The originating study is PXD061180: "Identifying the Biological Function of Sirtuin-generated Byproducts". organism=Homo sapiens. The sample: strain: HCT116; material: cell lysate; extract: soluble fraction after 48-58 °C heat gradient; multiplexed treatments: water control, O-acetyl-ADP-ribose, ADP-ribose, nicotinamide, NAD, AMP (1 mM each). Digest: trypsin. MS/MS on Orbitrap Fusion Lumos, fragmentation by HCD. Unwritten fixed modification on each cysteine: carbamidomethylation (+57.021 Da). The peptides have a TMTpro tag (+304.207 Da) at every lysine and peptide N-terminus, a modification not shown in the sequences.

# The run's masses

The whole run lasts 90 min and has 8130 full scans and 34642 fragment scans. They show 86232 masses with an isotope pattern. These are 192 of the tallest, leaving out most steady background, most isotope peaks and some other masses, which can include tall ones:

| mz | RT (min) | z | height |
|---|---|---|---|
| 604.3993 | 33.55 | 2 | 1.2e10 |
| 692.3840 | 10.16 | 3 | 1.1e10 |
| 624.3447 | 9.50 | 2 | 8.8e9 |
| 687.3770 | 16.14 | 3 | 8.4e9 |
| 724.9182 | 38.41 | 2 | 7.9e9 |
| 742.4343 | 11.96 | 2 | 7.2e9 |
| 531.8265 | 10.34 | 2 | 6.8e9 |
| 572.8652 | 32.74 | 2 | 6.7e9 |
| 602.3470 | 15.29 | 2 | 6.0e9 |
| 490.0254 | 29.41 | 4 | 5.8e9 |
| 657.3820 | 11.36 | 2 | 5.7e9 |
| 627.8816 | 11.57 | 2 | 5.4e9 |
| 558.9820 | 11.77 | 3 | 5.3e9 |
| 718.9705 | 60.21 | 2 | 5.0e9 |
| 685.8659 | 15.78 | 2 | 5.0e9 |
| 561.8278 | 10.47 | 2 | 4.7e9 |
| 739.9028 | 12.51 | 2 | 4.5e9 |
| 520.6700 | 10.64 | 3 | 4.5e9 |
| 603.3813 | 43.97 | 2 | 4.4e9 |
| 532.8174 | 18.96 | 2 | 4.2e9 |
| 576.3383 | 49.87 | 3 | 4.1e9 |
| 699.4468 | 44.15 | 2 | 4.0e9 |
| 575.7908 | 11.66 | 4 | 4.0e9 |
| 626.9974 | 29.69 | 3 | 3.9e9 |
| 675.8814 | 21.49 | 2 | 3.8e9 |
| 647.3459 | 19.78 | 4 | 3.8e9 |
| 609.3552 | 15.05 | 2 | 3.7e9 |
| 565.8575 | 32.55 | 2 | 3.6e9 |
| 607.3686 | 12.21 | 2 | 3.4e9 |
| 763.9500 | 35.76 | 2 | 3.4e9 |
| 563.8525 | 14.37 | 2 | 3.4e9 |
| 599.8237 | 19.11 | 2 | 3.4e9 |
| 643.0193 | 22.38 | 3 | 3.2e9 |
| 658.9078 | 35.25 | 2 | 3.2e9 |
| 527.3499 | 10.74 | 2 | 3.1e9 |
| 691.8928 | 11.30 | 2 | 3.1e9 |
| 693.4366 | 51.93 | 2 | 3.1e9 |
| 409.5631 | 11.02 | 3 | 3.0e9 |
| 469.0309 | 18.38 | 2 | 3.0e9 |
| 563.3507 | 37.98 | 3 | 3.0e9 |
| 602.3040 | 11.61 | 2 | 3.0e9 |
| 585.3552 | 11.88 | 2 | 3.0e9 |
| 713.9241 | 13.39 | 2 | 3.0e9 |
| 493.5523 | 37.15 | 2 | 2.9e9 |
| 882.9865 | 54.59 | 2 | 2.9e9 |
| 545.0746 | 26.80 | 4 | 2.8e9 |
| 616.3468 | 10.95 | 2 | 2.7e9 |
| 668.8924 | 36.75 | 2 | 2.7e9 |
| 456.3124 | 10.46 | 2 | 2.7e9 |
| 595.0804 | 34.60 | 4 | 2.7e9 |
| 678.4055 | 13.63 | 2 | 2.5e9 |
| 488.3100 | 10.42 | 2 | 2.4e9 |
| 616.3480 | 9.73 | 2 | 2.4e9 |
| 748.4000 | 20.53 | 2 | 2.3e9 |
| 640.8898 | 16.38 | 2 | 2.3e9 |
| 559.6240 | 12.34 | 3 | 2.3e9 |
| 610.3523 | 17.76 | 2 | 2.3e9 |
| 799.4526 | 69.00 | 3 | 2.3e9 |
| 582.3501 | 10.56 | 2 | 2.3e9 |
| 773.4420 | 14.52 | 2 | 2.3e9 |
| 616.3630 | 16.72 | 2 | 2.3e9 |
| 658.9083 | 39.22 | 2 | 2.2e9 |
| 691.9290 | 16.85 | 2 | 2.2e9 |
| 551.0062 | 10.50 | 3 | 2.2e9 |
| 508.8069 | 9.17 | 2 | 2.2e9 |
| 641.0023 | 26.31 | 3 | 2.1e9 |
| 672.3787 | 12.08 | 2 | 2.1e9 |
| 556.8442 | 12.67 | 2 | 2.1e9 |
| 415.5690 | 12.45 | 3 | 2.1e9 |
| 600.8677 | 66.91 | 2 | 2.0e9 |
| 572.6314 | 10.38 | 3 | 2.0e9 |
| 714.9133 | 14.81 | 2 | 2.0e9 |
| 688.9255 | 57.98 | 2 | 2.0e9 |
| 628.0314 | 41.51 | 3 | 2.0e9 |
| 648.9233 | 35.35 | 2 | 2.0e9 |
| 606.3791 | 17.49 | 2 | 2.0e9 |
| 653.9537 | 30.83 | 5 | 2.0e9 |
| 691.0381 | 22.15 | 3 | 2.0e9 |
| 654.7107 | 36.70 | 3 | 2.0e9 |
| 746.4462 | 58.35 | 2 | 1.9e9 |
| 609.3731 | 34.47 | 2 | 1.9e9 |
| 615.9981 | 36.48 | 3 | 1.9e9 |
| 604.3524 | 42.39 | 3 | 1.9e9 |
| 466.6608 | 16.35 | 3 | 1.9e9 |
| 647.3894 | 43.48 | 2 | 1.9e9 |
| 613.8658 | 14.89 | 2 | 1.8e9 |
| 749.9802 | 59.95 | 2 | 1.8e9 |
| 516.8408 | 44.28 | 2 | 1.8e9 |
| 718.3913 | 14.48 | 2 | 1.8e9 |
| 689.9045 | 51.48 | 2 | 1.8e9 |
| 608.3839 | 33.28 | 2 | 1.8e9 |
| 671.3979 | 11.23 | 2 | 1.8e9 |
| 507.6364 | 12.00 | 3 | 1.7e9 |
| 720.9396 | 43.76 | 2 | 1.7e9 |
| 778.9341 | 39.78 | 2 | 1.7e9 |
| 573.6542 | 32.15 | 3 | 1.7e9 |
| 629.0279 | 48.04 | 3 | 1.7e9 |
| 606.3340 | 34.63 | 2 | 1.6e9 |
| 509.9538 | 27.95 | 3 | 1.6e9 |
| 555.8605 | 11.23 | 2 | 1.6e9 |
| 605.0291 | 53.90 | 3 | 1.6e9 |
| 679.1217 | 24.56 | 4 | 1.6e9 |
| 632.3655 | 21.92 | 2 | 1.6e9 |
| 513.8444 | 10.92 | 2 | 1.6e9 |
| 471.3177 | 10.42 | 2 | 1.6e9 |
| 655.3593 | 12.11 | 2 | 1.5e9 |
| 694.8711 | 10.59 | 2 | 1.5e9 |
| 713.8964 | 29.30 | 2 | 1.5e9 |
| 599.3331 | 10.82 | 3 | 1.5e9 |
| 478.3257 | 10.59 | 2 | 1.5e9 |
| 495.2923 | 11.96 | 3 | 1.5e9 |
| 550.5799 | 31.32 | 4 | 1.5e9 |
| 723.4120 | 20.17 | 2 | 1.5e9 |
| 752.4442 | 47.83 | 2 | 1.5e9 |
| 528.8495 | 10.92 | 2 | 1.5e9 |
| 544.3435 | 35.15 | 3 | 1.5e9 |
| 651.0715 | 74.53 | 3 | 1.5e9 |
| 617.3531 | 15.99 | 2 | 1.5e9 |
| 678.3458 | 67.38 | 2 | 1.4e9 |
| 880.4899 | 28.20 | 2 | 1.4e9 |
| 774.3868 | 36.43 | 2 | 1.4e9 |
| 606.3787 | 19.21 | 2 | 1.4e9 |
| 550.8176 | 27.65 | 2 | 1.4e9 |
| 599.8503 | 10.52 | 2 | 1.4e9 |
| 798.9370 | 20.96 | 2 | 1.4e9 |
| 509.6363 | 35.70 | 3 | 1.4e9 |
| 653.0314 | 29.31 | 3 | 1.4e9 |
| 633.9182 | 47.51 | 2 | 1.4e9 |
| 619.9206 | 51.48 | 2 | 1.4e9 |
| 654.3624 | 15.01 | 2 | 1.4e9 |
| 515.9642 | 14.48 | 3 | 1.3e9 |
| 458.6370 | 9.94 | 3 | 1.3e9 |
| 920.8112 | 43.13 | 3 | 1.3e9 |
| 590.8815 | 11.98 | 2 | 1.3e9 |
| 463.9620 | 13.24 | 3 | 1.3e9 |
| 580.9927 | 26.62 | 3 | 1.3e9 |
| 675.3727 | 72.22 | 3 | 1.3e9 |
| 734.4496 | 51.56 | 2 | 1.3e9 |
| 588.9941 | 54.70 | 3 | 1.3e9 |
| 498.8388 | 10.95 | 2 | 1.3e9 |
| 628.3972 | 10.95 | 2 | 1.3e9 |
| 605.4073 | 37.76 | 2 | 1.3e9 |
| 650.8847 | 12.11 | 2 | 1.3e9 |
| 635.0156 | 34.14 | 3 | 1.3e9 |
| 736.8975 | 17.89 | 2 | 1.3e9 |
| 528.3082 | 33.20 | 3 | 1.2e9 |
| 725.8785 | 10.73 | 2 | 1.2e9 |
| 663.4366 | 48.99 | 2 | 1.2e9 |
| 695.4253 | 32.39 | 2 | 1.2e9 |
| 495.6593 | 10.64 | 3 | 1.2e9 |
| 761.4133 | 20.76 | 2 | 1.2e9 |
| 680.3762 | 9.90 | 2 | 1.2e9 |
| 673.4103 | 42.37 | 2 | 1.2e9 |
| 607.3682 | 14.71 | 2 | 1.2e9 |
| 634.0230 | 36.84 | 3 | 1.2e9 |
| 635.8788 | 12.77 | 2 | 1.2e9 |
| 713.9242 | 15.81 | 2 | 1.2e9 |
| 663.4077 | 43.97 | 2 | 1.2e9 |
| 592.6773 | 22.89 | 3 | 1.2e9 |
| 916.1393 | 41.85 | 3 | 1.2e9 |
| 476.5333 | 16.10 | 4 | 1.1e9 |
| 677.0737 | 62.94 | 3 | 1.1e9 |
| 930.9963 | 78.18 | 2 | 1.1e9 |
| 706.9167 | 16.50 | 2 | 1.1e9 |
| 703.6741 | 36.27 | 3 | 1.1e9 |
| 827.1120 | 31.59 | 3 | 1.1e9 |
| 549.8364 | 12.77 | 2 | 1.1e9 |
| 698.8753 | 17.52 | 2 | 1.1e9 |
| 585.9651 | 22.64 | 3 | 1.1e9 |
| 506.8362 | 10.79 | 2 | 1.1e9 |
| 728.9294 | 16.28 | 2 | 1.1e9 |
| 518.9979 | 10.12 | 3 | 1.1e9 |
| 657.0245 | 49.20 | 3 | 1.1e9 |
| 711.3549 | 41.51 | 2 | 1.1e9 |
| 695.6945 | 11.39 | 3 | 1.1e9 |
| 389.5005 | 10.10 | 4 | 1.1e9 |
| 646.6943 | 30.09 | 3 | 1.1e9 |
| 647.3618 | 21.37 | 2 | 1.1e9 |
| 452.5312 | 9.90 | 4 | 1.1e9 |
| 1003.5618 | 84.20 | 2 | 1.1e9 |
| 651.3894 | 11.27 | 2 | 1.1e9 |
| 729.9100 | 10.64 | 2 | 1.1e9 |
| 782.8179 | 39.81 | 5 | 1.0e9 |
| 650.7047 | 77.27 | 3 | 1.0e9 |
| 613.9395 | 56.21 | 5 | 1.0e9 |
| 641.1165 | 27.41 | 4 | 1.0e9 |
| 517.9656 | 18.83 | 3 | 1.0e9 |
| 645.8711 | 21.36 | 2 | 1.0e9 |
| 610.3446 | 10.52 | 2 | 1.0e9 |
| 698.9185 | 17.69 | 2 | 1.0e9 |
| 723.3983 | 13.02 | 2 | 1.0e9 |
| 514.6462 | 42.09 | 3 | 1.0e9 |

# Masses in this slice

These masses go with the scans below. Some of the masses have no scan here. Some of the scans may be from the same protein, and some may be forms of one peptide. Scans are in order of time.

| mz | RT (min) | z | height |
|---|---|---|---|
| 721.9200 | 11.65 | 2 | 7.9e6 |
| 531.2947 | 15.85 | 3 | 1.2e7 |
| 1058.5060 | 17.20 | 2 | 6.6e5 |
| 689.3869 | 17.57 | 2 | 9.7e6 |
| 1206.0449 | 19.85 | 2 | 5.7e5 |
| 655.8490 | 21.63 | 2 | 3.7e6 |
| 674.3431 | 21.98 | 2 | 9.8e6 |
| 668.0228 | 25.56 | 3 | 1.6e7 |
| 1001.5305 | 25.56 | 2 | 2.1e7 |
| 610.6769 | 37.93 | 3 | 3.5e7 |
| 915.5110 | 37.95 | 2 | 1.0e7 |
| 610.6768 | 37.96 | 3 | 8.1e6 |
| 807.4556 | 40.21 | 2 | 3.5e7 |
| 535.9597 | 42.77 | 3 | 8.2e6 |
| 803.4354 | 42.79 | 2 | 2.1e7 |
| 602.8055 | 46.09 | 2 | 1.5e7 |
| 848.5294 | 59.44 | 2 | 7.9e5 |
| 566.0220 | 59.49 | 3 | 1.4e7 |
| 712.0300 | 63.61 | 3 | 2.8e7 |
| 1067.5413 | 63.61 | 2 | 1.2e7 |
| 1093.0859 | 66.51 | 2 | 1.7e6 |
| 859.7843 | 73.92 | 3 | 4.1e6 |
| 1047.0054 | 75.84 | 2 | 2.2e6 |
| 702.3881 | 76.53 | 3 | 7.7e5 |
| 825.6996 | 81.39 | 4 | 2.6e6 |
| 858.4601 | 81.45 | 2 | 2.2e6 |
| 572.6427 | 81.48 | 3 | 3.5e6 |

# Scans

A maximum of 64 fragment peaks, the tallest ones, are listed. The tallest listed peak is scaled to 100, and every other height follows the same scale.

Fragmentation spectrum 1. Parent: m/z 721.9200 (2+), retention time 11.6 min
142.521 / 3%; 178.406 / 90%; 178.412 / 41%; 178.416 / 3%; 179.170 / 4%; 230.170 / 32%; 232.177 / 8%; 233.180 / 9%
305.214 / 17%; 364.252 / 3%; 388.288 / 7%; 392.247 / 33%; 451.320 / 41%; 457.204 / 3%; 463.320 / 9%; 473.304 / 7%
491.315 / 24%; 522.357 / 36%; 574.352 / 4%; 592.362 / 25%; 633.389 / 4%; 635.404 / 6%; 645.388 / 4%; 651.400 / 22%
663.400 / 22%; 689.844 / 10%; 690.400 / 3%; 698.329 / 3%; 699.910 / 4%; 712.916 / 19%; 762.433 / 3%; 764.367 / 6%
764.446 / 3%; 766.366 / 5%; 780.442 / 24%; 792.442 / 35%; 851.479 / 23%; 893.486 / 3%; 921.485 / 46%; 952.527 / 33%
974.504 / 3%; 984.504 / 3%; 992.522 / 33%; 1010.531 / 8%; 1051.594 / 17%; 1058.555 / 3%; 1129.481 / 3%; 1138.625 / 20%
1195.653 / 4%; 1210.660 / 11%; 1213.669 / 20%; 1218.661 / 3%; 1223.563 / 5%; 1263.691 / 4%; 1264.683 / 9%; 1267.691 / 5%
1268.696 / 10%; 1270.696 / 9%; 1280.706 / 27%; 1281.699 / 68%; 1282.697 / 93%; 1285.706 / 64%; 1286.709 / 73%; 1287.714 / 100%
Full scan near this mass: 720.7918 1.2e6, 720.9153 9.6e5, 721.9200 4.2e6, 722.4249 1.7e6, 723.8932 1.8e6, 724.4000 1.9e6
Top candidate: SVTAEEAK
Assignment confidence: 0.99
Could also be: none found
Source protein: X-ray repair cross-complementing protein 5 (XRCC5, P13010)
Annotated peaks:
- 921.49: b6
- 451.32: y1
- 522.36: y2
- 792.44: b5
- 992.52: b7
- 392.25: b1
- 952.53: y6
- 592.36: b3
- 780.44: y4
- 491.32: b2
- 851.48: y5
- 663.40: b4
- 651.40: y3
- 712.92: prec-H2O++
- 305.21: tag ion
- 1051.59: y7
- 463.32: a2
- 473.30: b2-H2O
- 635.40: a4
- 574.35: b3-H2O
- 645.39: b4-H2O
- 633.39: y3-H2O
- 764.45: a5
- 893.49: a6
- 974.50: b7-H2O
- 364.25: a1
- 762.43: y4-H2O

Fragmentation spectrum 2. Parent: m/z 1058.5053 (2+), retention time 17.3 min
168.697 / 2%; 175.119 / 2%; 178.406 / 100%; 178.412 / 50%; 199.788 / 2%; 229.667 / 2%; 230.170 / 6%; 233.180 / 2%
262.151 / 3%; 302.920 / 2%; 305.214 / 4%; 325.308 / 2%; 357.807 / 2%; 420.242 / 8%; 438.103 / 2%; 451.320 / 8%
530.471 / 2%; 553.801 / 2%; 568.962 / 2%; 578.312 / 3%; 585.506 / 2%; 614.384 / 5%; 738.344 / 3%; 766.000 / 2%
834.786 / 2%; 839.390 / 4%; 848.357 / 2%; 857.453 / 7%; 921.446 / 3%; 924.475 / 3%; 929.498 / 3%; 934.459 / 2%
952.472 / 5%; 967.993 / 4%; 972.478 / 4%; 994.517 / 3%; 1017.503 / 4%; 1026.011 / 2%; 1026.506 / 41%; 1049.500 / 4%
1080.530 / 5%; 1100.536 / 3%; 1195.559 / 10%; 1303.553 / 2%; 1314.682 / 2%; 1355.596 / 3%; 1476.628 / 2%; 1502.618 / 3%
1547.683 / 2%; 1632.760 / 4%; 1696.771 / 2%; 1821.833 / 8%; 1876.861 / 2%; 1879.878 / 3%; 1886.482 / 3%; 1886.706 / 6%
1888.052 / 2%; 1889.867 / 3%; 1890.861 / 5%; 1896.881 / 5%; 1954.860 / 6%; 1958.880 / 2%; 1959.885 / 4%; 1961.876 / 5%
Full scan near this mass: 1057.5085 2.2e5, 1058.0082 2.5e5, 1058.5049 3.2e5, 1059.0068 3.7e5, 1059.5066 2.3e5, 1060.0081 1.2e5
Top candidate: DGTCTLQDCM[Oxidation]YK
Assignment confidence: 0.99
Could also be: none found
Source protein: RNA polymerase II elongation factor ELL (ELL, P55199)
Annotated peaks:
- 1026.51: prec-CH4SO++
- 1195.56: b8
- 451.32: y1
- 420.24: b1
- 857.45: y4-CH4SO
- 614.38: y2
- 1080.53: b7
- 952.47: b6
- 972.48: y5-CH4SO
- 839.39: b5
- 1632.76: y11-CH4SO
- 1049.50: prec-H2O++
- 305.21: tag ion
- 1502.62: b10
- 924.48: a6
- 1355.60: b9
- 578.31: b3
- 738.34: b4
- 1100.54: y6-CH4SO
- 921.45: y4
- 934.46: b6-H2O
- 1696.77: y11

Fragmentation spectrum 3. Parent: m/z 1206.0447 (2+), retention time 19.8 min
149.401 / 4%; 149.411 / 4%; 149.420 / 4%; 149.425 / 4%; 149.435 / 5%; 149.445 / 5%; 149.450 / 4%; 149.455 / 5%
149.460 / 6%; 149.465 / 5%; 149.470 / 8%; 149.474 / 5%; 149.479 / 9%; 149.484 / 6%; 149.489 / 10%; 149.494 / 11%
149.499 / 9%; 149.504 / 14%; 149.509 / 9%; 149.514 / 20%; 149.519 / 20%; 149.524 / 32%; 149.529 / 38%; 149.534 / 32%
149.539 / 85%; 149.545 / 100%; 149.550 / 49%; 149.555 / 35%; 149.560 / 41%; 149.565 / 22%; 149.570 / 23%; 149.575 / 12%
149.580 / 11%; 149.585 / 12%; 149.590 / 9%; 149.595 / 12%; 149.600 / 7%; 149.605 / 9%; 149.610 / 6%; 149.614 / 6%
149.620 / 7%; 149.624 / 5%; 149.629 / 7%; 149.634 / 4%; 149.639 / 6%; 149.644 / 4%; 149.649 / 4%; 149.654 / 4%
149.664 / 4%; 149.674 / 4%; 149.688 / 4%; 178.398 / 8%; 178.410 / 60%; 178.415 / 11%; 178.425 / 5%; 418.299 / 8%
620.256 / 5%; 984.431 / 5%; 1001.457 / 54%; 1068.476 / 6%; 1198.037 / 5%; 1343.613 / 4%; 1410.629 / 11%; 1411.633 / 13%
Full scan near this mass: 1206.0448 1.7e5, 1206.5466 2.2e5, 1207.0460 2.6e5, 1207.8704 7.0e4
Top candidate: LCQCSDNIDPNAVGNCNR
Assignment confidence: 0.60
Could also be: none found
Source protein: Laminin subunit gamma-1 (LAMC1, P11047), if the peptide is right
Annotated peaks:
- 1001.46: y9
- 1411.63: b9 isotope
- 1410.63: b9
- 418.30: b1
- 1068.48: b6
- 984.43: y9-NH3
- 620.26: y5
- 1343.61: y12

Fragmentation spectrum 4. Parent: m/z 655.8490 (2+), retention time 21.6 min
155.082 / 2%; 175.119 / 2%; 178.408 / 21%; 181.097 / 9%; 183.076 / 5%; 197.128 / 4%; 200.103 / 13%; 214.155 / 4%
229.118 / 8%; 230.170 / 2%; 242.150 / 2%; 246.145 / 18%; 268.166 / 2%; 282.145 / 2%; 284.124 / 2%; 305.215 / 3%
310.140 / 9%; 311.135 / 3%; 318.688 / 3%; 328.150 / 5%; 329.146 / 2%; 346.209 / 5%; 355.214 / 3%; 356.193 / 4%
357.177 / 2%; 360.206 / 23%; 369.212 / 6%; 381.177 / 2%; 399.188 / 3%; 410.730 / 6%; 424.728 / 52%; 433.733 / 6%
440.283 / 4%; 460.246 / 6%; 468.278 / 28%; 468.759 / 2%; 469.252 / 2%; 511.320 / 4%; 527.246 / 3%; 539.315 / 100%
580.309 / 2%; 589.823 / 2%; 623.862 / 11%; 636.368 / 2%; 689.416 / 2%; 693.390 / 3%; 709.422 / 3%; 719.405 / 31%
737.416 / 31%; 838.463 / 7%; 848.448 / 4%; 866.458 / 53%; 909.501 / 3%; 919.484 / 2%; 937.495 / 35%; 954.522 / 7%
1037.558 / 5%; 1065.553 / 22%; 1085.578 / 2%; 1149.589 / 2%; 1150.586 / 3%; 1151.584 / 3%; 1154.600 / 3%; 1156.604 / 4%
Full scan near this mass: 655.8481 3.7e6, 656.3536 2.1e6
Top candidate: YAPTEAQLN
Assignment confidence: 0.99
Could also be: none found
Source protein: X-ray repair cross-complementing protein 5 (XRCC5, P13010)
Annotated peaks:
- 539.32: b2
- 866.46: b5
- 937.50: b6
- 737.42: b4
- 719.41: b4-H2O
- 468.28: b1
- 1065.55: b7
- 246.15: y2
- 200.10: internal AQ
- 310.14: internal PTE-H2O
- 229.12: y2-NH3
- 838.46: a5
- 1037.56: a7
- 328.15: internal PTE
- 440.28: a1
- 511.32: a2
- 848.45: b5-H2O
- 356.19: y3-H2O
- 214.16: internal QL-CO
- 399.19: internal APTE
- 311.14: internal EAQ-H2O
- 909.50: a6
- 527.25: internal PTEAQ
- 709.42: a4
- 305.22: tag ion
- 242.15: internal QL
- 636.37: b3
- 357.18: y3-NH3
- 329.15: internal EAQ
- 919.48: b6-H2O

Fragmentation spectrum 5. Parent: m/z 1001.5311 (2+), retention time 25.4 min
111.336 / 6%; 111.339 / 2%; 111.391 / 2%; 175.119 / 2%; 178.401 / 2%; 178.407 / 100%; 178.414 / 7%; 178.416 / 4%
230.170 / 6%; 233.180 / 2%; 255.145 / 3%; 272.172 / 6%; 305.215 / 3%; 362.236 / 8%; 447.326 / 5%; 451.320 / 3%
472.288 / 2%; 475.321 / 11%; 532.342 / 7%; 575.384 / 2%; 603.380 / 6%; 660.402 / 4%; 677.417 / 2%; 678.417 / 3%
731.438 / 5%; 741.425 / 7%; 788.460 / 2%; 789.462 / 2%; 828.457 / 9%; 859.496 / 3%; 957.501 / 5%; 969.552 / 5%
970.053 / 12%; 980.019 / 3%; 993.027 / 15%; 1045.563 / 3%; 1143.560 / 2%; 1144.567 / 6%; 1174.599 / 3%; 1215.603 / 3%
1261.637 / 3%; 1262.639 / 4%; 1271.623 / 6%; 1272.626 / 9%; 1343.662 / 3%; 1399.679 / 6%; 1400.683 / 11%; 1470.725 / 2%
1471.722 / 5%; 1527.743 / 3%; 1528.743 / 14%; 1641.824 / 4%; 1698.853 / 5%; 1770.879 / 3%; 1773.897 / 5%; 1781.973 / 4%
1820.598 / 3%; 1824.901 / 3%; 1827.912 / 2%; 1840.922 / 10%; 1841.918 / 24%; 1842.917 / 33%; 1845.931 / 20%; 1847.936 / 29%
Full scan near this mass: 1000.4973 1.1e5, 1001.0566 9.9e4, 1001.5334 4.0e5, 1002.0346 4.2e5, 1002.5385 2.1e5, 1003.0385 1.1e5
Top candidate: GLGAGAGAGEESPATSLPR
Assignment confidence: 0.99
Could also be: none found
Source protein: Membrane-associated progesterone receptor component 2 (PGRMC2, O15173)
Annotated peaks:
- 475.32: b2
- 828.46: y8
- 1272.63: y13 isotope
- 362.24: b1
- 532.34: b3
- 741.43: y7
- 603.38: b4
- 272.17: y2
- 1399.68: y15
- 1271.62: y13
- 731.44: b6
- 447.33: a2
- 957.50: y9
- 1262.64: b12 isotope
- 660.40: b5
- 255.15: y2-NH3
- 305.22: tag ion
- 1261.64: b12
- 1174.60: b11
- 859.50: b8
- 1527.74: y17
- 1045.56: b10
- 1143.56: y11
- 1470.73: y16
- 175.12: y1
- 472.29: y4
- 575.38: a4
- 788.46: b7

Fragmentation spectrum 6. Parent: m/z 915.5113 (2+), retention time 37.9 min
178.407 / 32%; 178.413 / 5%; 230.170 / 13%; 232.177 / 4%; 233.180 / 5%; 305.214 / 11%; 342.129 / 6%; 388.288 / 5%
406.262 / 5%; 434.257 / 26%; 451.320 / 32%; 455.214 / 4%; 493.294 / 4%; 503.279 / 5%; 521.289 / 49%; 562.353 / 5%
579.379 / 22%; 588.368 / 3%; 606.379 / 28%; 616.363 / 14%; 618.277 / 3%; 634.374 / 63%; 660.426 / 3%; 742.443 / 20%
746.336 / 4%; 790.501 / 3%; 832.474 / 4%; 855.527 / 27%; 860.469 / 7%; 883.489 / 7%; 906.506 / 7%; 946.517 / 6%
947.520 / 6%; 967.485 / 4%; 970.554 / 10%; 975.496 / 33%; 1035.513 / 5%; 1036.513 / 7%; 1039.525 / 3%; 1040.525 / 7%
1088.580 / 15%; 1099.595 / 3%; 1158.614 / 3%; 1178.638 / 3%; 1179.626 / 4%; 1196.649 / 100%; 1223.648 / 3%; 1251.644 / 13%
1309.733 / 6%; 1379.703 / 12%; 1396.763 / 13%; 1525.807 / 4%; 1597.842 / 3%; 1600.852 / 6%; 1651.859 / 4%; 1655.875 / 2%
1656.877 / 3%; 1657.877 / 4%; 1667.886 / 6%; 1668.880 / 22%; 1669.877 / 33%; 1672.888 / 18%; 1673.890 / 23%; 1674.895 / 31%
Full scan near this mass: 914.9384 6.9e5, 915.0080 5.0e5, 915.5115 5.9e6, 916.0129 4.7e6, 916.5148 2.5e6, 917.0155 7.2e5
Top candidate: ESIPEDLYQK
Assignment confidence: 0.99
Could also be: none found
Source protein: Biotin--protein ligase (HLCS, P50747)
Annotated peaks:
- 1196.65: y7
- 634.37: b3
- 521.29: b2
- 975.50: b6
- 451.32: y1
- 606.38: a3
- 855.53: y4
- 434.26: b1
- 579.38: y2
- 742.44: y3
- 1088.58: b7
- 616.36: b3-H2O
- 1396.76: y9
- 1251.64: b8
- 1379.70: b9
- 305.21: tag ion
- 970.55: y5
- 860.47: b5
- 906.51: prec-H2O++
- 342.13: internal PED
- 1309.73: y8
- 562.35: y2-NH3
- 503.28: b2-H2O
- 406.26: a1
- 1179.63: y7-NH3
- 832.47: a5
- 455.21: internal IPED
- 746.34: internal PEDLYQ
- 493.29: a2
- 1099.60: y6
- 618.28: internal PEDLY
- 1178.64: y7-H2O
- 1223.65: a8

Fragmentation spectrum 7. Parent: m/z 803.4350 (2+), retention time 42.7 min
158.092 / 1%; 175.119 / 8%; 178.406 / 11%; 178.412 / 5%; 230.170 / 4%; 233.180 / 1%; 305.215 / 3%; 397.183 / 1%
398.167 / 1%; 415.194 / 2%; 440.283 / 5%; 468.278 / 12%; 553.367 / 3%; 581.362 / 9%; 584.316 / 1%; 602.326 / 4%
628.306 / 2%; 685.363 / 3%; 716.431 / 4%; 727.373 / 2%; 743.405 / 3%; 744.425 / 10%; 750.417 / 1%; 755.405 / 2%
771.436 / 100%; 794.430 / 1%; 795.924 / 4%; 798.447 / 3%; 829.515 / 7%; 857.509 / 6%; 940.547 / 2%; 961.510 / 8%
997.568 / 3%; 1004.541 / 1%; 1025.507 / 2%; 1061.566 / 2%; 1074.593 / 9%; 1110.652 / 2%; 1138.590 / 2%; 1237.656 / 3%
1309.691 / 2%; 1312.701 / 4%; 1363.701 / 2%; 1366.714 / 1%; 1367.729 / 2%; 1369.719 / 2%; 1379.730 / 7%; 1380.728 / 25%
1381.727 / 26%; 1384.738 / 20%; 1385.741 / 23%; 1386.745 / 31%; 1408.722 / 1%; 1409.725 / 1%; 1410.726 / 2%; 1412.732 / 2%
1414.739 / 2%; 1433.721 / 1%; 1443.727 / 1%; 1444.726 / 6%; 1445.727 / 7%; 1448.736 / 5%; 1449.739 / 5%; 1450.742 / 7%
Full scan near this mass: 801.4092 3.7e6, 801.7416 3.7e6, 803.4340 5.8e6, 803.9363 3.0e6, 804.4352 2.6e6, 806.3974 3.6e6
Top candidate: YIYIM[Oxidation]GIQER
Assignment confidence: 0.99
Could also be: none found
Source protein: NAD-dependent malic enzyme, mitochondrial (ME2, P23368)
Annotated peaks:
- 771.44: prec-CH4SO++
- 468.28: b1
- 744.43: b3
- 1074.59: y9-CH4SO
- 581.36: b2
- 961.51: y8-CH4SO
- 175.12: y1
- 829.52: a4
- 857.51: b4
- 440.28: a1
- 716.43: a3
- 602.33: y5
- 997.57: b6-CH4SO
- 305.22: tag ion
- 685.36: y6-CH4SO
- 553.37: a2
- 798.45: y7-CH4SO
- 1138.59: y9
- 1110.65: b7-CH4SO
- 1061.57: b6
- 940.55: b5-CH4SO
- 415.19: y3-NH3
- 1025.51: y8
- 1004.54: b5
- 794.43: prec-H2O++
- 584.32: y5-H2O
- 158.09: y1-NH3

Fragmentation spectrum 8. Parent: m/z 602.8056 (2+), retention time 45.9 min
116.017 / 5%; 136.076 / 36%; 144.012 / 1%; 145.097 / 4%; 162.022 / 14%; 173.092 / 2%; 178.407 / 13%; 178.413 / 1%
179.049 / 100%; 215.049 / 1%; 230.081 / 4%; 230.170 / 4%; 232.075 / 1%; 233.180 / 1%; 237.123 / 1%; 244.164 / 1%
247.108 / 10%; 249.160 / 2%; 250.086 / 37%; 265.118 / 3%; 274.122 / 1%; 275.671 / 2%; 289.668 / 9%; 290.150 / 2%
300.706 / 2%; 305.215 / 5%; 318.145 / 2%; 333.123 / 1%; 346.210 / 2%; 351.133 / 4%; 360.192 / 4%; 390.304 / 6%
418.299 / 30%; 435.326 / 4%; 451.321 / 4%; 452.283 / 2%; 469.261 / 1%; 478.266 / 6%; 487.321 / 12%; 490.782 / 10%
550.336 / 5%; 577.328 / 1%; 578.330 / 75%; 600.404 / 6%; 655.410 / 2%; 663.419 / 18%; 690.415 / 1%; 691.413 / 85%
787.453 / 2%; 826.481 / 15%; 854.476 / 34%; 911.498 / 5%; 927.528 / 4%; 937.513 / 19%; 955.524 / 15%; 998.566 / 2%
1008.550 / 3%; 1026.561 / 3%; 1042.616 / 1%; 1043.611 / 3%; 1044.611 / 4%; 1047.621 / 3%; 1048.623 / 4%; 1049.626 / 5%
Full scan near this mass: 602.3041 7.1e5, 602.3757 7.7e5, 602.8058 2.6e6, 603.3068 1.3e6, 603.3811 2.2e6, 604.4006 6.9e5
Top candidate: LCLYTAC
Assignment confidence: 0.99
Could also be: none found
Source protein: NAD-dependent malic enzyme, mitochondrial (ME2, P23368)
Annotated peaks:
- 179.05: y1
- 691.41: b3
- 578.33: b2
- 250.09: y2
- 136.08: Y immonium
- 854.48: b4
- 418.30: b1
- 937.51: b5-H2O
- 663.42: a3
- 955.52: b5
- 826.48: a4
- 247.11: internal YT-H2O
- 390.30: a1
- 305.22: tag ion
- 550.34: a2
- 927.53: a5
- 145.10: internal TA-CO
- 351.13: y3
- 1008.55: b6-H2O
- 265.12: internal YT
- 1026.56: b6
- 173.09: internal TA
- 998.57: a6
- 232.08: y2-H2O
- 274.12: internal CL
- 237.12: internal YT-CO
- 333.12: y3-H2O

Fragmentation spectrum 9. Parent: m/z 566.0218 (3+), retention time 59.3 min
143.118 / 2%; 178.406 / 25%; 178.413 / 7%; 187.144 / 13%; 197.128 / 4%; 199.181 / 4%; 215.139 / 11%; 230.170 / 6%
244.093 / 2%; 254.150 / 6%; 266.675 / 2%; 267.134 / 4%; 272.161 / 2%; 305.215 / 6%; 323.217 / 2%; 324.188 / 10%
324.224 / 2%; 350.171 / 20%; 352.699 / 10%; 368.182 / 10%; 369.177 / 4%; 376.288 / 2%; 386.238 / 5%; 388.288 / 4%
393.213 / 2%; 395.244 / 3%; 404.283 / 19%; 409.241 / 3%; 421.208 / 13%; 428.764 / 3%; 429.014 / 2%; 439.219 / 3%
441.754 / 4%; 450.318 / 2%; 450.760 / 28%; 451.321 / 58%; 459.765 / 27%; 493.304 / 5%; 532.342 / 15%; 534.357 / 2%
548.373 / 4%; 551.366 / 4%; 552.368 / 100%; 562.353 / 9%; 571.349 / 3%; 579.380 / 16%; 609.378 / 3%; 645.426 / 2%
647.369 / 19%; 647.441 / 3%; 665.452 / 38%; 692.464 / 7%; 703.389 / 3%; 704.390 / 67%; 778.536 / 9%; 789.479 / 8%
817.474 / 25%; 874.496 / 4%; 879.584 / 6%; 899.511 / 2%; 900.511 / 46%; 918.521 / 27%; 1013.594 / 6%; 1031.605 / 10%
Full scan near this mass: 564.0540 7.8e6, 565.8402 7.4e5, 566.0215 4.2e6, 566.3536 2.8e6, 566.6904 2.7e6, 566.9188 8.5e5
Top candidate: VQDGITLITK
Assignment confidence: 0.99
Could also be: none found
Source protein: X-ray repair cross-complementing protein 5 (XRCC5, P13010)
Annotated peaks:
- 552.37: y2
- 704.39: b4
- 451.32: y1
- 900.51: b6-H2O
- 665.45: y3
- 918.52: b6
- 817.47: b5
- 647.37: b3
- 404.28: b1
- 532.34: b2
- 187.14: internal IT-CO
- 215.14: internal IT
- 1031.61: b7
- 778.54: y4
- 789.48: a5
- 879.58: y5
- 1013.59: b7-H2O
- 305.22: tag ion
- 254.15: internal GIT-H2O
- 197.13: internal IT-H2O
- 647.44: y3-H2O
- 244.09: internal QD
- 376.29: a1
- 272.16: internal GIT
- 324.22: y3-H2O++
- 534.36: y2-H2O

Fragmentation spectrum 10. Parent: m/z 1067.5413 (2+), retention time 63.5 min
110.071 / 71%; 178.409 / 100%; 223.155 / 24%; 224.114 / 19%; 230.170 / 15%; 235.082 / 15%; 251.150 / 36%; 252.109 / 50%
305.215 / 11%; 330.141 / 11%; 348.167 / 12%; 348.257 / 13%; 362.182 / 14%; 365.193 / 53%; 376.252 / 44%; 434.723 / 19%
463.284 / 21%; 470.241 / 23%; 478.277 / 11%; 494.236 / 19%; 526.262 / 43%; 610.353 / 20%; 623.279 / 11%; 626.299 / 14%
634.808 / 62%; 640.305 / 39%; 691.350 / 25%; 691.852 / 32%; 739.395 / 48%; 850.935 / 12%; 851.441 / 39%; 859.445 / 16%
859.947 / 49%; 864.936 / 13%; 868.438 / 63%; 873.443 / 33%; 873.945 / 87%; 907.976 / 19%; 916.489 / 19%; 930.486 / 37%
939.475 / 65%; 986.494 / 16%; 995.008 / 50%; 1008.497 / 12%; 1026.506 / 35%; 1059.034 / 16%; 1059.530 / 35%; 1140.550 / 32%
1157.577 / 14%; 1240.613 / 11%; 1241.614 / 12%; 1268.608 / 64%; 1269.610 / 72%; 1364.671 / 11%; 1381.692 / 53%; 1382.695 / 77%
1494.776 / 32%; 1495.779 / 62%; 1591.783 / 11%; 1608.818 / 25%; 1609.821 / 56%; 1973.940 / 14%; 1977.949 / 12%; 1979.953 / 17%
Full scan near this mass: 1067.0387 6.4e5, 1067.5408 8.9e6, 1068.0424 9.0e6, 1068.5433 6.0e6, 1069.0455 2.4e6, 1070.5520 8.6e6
Top candidate: ASFEEASNQLINHIEQ
Assignment confidence: 0.99
Could also be: none found
Source protein: X-ray repair cross-complementing protein 5 (XRCC5, P13010)
Annotated peaks:
- 1382.70: b10 isotope
- 1269.61: b9 isotope
- 110.07: H immonium
- 939.48: b6
- 1268.61: b9
- 868.44: b5
- 365.19: internal INH
- 1381.69: b10
- 739.40: b4
- 376.25: b1
- 526.26: y4
- 640.31: y5
- 1059.53: prec-NH3++ isotope
- 1026.51: b7
- 873.44: b13++
- 1494.78: b11
- 1140.55: b8
- 1608.82: b12
- 463.28: b2
- 610.35: b3
- 494.24: internal NHIE
- 1059.03: prec-NH3++
- 864.94: b13-NH3++
- 348.26: a1
- 1008.50: b7-H2O
- 1241.61: a9 isotope
- 478.28: internal LINH
- 1240.61: a9
- 1364.67: b10-NH3
- 330.14: internal SNQ
- 623.28: y5-NH3
- 305.22: tag ion
- 1591.78: b12-NH3

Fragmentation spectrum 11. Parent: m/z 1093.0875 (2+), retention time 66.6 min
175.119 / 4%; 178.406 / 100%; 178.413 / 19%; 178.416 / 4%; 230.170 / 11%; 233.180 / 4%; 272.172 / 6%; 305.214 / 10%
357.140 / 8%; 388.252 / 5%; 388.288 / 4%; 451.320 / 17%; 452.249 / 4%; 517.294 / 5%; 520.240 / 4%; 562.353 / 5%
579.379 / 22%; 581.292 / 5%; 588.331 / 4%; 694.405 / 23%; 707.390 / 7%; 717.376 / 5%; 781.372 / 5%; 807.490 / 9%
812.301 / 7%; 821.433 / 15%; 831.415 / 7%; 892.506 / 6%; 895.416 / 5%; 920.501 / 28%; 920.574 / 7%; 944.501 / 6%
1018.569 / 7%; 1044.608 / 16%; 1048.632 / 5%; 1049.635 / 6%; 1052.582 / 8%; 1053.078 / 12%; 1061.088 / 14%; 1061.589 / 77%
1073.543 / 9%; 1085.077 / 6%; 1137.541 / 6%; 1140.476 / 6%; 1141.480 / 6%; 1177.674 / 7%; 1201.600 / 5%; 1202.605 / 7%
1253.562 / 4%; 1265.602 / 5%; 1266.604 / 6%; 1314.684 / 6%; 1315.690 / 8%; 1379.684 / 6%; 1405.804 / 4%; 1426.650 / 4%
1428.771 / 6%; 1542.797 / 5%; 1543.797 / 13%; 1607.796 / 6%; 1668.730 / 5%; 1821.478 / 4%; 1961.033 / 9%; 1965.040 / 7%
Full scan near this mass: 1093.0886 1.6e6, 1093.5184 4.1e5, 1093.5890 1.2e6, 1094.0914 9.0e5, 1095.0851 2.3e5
Top candidate: M[Oxidation]EAENLEQLIDQK
Assignment confidence: 0.99
Could also be: none found
Source protein: Laminin subunit gamma-1 (LAMC1, P11047)
Annotated peaks:
- 694.41: y3
- 579.38: y2
- 451.32: y1
- 1061.09: prec-CH4SO++
- 305.21: tag ion
- 807.49: y4
- 1073.54: b7-CH4SO
- 1315.69: b9-CH4SO isotope
- 920.57: y5
- 831.42: b5-CH4SO
- 1177.67: y7
- 1202.61: b8-CH4SO isotope
- 1049.64: y6 isotope
- 1266.60: b8 isotope
- 944.50: b6-CH4SO
- 1137.54: b7
- 1314.68: b9-CH4SO
- 1542.80: b11-CH4SO
- 562.35: y2-NH3
- 717.38: b4-CH4SO
- 1048.63: y6
- 781.37: b4
- 895.42: b5
- 1201.60: b8-CH4SO
- 517.29: b2-CH4SO
- 581.29: b2
- 1265.60: b8
- 452.25: b1
- 588.33: b3-CH4SO

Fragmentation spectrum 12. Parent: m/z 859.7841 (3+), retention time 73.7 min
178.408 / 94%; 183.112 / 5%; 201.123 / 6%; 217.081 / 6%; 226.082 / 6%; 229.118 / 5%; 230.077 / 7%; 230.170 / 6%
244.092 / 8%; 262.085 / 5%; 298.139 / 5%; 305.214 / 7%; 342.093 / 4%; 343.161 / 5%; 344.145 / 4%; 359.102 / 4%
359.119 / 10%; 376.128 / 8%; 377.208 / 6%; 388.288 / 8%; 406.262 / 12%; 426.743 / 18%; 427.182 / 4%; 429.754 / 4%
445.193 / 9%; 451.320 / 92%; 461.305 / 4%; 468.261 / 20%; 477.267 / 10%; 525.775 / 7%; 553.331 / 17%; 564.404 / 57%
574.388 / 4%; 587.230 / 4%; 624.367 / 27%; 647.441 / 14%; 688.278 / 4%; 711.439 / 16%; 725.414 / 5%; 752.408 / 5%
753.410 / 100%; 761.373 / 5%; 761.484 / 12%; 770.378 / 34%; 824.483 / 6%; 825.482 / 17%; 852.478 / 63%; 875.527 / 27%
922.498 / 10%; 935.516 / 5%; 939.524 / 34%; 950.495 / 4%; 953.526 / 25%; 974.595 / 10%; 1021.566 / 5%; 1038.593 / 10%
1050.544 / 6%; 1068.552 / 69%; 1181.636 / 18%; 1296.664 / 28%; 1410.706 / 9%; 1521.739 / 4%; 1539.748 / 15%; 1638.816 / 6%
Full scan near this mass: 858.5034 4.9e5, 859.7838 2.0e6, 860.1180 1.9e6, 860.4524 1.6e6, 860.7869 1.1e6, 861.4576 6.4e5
Top candidate: TFAEVTDLDNEVNNM[Oxidation]LK
Assignment confidence: 0.99
Could also be: none found
Source protein: Laminin subunit gamma-1 (LAMC1, P11047)
Annotated peaks:
- 753.41: b4
- 451.32: y1
- 1068.55: b7
- 852.48: b5
- 564.40: y2
- 939.52: y5
- 1296.66: b9
- 875.53: y5-CH4SO
- 624.37: b3
- 953.53: b6
- 1181.64: b8
- 825.48: y4
- 553.33: b2
- 711.44: y3
- 1539.75: b11
- 647.44: y3-CH4SO
- 761.48: y4-CH4SO
- 406.26: b1
- 922.50: y5-NH3
- 359.12: internal DNE
- 974.60: y6-CH4SO
- 1038.59: y6
- 1410.71: b10
- 445.19: internal EVTD
- 244.09: internal NE
- 376.13: internal NNM[Oxidation]
- 230.08: internal DN
- 305.21: tag ion
- 824.48: a5
- 201.12: internal VT
- 226.08: internal NE-H2O
- 1050.54: b7-H2O
- 1638.82: b12
- 217.08: internal TD
- 1021.57: y6-NH3
- 183.11: internal VT-H2O
- 935.52: b6-H2O
- 725.41: a4
- 229.12: internal EV
- 262.09: internal NM[Oxidation]
- 343.16: internal LDN
- 344.15: internal DLD
- 1521.74: b11-H2O

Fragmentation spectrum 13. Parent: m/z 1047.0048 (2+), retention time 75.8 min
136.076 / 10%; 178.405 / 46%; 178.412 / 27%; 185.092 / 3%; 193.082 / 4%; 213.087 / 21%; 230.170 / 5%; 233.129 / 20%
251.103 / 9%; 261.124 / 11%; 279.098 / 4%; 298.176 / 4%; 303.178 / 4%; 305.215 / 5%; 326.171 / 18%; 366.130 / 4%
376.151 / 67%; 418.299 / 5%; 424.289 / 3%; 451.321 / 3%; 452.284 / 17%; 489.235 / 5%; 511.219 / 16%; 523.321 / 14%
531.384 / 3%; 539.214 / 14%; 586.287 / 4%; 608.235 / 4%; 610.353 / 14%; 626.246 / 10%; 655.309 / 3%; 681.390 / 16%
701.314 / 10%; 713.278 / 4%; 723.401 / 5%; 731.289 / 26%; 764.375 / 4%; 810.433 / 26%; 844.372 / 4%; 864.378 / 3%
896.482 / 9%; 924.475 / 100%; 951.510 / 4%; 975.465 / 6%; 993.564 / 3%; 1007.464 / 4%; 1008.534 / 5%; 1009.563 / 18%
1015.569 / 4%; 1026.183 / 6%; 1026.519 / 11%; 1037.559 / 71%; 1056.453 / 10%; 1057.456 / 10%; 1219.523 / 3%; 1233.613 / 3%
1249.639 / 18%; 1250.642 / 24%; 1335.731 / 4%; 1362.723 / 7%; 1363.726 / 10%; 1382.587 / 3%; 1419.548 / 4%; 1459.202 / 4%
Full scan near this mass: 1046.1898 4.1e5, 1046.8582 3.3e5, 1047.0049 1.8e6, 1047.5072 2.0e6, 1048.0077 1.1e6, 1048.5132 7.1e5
Top candidate: FASAENIPDLPYDYSS
Assignment confidence: 0.99
Could also be: none found
Source protein: Biotin--protein ligase (HLCS, P50747)
Annotated peaks:
- 924.48: b6
- 1037.56: b7
- 376.15: internal PYD
- 810.43: b5
- 731.29: y6
- 1250.64: b9 isotope
- 213.09: internal PD
- 233.13: internal PY-CO
- 1249.64: b9
- 1009.56: a7
- 326.17: internal IPD
- 452.28: b1
- 681.39: b4
- 523.32: b2
- 610.35: b3
- 539.21: internal PYDY
- 261.12: internal PY
- 136.08: Y immonium
- 701.31: internal PDLPYD
- 1057.46: y9 isotope
- 1056.45: y9
- 626.25: internal PYDYS
- 1363.73: b10 isotope
- 896.48: a6
- 251.10: internal YS
- 1362.72: b10
- 305.22: tag ion
- 489.24: internal DLPY
- 586.29: internal PDLPY
- 279.10: internal YD
- 713.28: y6-H2O
- 844.37: y7
- 366.13: internal DYS
- 193.08: y2
- 185.09: internal PD-CO
- 424.29: a1

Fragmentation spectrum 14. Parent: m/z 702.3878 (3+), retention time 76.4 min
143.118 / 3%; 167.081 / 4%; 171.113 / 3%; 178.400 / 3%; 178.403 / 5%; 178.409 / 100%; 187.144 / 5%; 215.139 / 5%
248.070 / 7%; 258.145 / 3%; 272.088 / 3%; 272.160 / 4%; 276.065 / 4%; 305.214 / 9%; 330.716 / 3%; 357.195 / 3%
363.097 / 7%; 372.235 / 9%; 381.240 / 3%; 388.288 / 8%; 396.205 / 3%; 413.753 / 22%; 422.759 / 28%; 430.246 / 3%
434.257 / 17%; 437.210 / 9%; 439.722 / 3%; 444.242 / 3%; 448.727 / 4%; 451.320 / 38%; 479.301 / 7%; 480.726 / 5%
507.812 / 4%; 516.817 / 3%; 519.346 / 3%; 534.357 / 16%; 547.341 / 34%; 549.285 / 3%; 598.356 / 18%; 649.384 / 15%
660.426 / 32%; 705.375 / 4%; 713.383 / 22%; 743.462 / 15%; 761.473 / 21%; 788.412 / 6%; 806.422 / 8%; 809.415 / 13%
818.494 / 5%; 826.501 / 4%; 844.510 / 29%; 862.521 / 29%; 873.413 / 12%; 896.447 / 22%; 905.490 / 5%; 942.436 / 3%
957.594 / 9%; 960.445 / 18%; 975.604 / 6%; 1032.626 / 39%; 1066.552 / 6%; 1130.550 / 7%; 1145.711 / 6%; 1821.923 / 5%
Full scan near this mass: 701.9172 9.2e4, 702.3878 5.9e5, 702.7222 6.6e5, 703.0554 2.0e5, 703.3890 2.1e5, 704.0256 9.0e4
Top candidate: EILTTLGLSCDM[Oxidation]K
Assignment confidence: 0.99
Could also be: none found
Source protein: Biotin--protein ligase (HLCS, P50747)
Annotated peaks:
- 1032.63: b7
- 451.32: y1
- 547.34: b2
- 660.43: b3
- 862.52: b5
- 844.51: b5-H2O
- 896.45: y5-CH4SO
- 713.38: y3
- 761.47: b4
- 598.36: y2
- 960.45: y5
- 434.26: b1
- 534.36: y2-CH4SO
- 649.38: y3-CH4SO
- 743.46: b4-H2O
- 809.42: y4-CH4SO
- 873.41: y4
- 957.59: b6-H2O
- 305.21: tag ion
- 437.21: y4++
- 1130.55: y7
- 248.07: internal SC
- 363.10: internal SCD
- 1145.71: b8
- 1066.55: y7-CH4SO
- 975.60: b6
- 480.73: y5++
- 187.14: internal LT-CO
- 215.14: internal LT
- 272.16: internal TLG
- 276.07: internal CD
- 448.73: y5-CH4SO++
- 942.44: y5-H2O
- 519.35: a2
- 258.15: internal GLS
- 143.12: internal LG-CO
- 357.20: y3++
- 171.11: internal LG

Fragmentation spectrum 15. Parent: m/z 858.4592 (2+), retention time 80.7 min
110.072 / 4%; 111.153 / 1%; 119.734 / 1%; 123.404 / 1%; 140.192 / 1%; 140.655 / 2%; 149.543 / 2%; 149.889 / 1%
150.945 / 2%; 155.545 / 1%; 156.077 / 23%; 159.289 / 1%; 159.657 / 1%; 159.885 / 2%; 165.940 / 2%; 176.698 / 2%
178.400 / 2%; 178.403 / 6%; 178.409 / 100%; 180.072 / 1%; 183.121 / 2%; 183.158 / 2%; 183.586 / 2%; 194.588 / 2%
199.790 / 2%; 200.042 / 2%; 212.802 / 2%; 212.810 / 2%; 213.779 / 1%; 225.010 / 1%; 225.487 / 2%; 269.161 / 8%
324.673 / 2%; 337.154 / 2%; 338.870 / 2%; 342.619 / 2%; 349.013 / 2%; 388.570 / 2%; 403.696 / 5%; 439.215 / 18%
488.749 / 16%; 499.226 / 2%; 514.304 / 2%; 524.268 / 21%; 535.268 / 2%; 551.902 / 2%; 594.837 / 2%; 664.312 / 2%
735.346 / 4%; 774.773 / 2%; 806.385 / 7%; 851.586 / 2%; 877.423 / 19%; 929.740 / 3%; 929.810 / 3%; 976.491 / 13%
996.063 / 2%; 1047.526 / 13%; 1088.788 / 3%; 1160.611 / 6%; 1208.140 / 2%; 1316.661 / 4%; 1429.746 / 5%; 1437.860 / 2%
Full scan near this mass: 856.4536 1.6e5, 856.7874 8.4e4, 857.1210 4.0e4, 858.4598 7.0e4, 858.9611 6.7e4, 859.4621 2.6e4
Top candidate: DDEAAAVALSSLIH
Assignment confidence: 0.99
Could also be: none found
Source protein: X-ray repair cross-complementing protein 5 (XRCC5, P13010)
Annotated peaks:
- 156.08: y1
- 877.42: b6
- 1047.53: b8
- 976.49: b7
- 269.16: y2
- 806.39: b5
- 1160.61: b9
- 1429.75: b12-H2O
- 110.07: H immonium
- 1316.66: b11-H2O
- 735.35: b4
- 535.27: b2
- 664.31: b3

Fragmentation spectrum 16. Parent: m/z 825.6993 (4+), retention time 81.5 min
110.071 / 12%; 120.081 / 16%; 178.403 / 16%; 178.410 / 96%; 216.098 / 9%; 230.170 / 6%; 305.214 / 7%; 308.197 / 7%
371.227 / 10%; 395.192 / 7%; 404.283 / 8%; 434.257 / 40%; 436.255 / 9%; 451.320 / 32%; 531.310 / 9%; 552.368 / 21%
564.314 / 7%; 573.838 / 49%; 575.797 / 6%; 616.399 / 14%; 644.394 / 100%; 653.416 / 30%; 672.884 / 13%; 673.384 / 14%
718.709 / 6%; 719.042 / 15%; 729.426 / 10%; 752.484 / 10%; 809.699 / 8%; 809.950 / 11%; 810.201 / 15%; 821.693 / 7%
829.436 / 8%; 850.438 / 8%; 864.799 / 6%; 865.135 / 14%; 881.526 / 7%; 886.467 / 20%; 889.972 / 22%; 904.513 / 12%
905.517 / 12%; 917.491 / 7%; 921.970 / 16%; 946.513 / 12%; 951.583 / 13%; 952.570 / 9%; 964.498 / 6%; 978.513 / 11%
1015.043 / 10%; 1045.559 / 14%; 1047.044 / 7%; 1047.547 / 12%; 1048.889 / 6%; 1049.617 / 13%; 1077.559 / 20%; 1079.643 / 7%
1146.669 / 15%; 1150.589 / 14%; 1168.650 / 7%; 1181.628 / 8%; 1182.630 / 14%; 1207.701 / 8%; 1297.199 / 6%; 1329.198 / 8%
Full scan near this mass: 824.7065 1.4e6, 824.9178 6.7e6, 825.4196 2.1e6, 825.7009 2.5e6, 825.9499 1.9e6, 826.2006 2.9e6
Top candidate: unidentified

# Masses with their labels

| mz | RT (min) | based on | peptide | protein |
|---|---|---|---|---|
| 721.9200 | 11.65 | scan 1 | SVTAEEAK | XRCC5 |
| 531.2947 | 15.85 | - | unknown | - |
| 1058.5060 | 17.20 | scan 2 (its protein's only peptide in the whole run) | DGTCTLQDCM[Oxidation]YK | ELL (rests on one peptide) |
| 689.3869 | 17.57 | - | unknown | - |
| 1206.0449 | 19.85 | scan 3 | LCQCSDNIDPNAVGNCNR (uncertain) | LAMC1, if the peptide is right |
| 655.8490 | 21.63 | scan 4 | YAPTEAQLN | XRCC5 |
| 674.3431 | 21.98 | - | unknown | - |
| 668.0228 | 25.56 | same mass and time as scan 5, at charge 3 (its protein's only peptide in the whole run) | GLGAGAGAGEESPATSLPR | PGRMC2 (rests on one peptide) |
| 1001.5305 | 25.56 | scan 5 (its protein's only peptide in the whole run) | GLGAGAGAGEESPATSLPR | PGRMC2 (rests on one peptide) |
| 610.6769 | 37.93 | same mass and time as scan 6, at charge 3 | ESIPEDLYQK | HLCS |
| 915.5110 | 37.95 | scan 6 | ESIPEDLYQK | HLCS |
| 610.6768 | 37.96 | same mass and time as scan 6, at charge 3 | ESIPEDLYQK | HLCS |
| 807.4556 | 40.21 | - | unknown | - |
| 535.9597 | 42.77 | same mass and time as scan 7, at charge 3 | YIYIM[Oxidation]GIQER | ME2 |
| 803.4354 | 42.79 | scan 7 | YIYIM[Oxidation]GIQER | ME2 |
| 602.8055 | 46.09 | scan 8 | LCLYTAC | ME2 |
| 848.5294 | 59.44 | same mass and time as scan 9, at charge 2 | VQDGITLITK | XRCC5 |
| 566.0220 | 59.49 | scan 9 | VQDGITLITK | XRCC5 |
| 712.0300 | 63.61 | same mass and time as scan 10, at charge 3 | ASFEEASNQLINHIEQ | XRCC5 |
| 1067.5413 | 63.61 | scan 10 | ASFEEASNQLINHIEQ | XRCC5 |
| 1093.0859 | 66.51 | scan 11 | M[Oxidation]EAENLEQLIDQK | LAMC1 |
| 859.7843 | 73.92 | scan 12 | TFAEVTDLDNEVNNM[Oxidation]LK | LAMC1 |
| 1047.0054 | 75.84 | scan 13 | FASAENIPDLPYDYSS | HLCS |
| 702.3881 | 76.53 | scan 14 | EILTTLGLSCDM[Oxidation]K | HLCS |
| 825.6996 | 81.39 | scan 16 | unknown | - |
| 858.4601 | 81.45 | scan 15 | DDEAAAVALSSLIH | XRCC5 |
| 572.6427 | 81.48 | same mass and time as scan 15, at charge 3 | DDEAAAVALSSLIH | XRCC5 |

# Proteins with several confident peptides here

- Scans 1, 4, 9, 10 and 15: 5 peptides of X-ray repair cross-complementing protein 5 (XRCC5, P13010). These scans cover residues 369-382, 444-452, 607-622, 679-688 and 695-702 of its 732 residues.
- Scans 6, 13 and 14: 3 peptides of Biotin--protein ligase (HLCS, P50747). These scans cover residues 122-137, 223-232 and 366-378 of its 726 residues.
- Scans 7 and 8: 2 peptides of NAD-dependent malic enzyme, mitochondrial (ME2, P23368). These scans cover residues 82-91 and 184-190 of its 584 residues.
- Scans 11 and 12: 2 peptides of Laminin subunit gamma-1 (LAMC1, P11047). These scans cover residues 1291-1303 and 1450-1466 of its 1609 residues. Scan 3 may belong here too.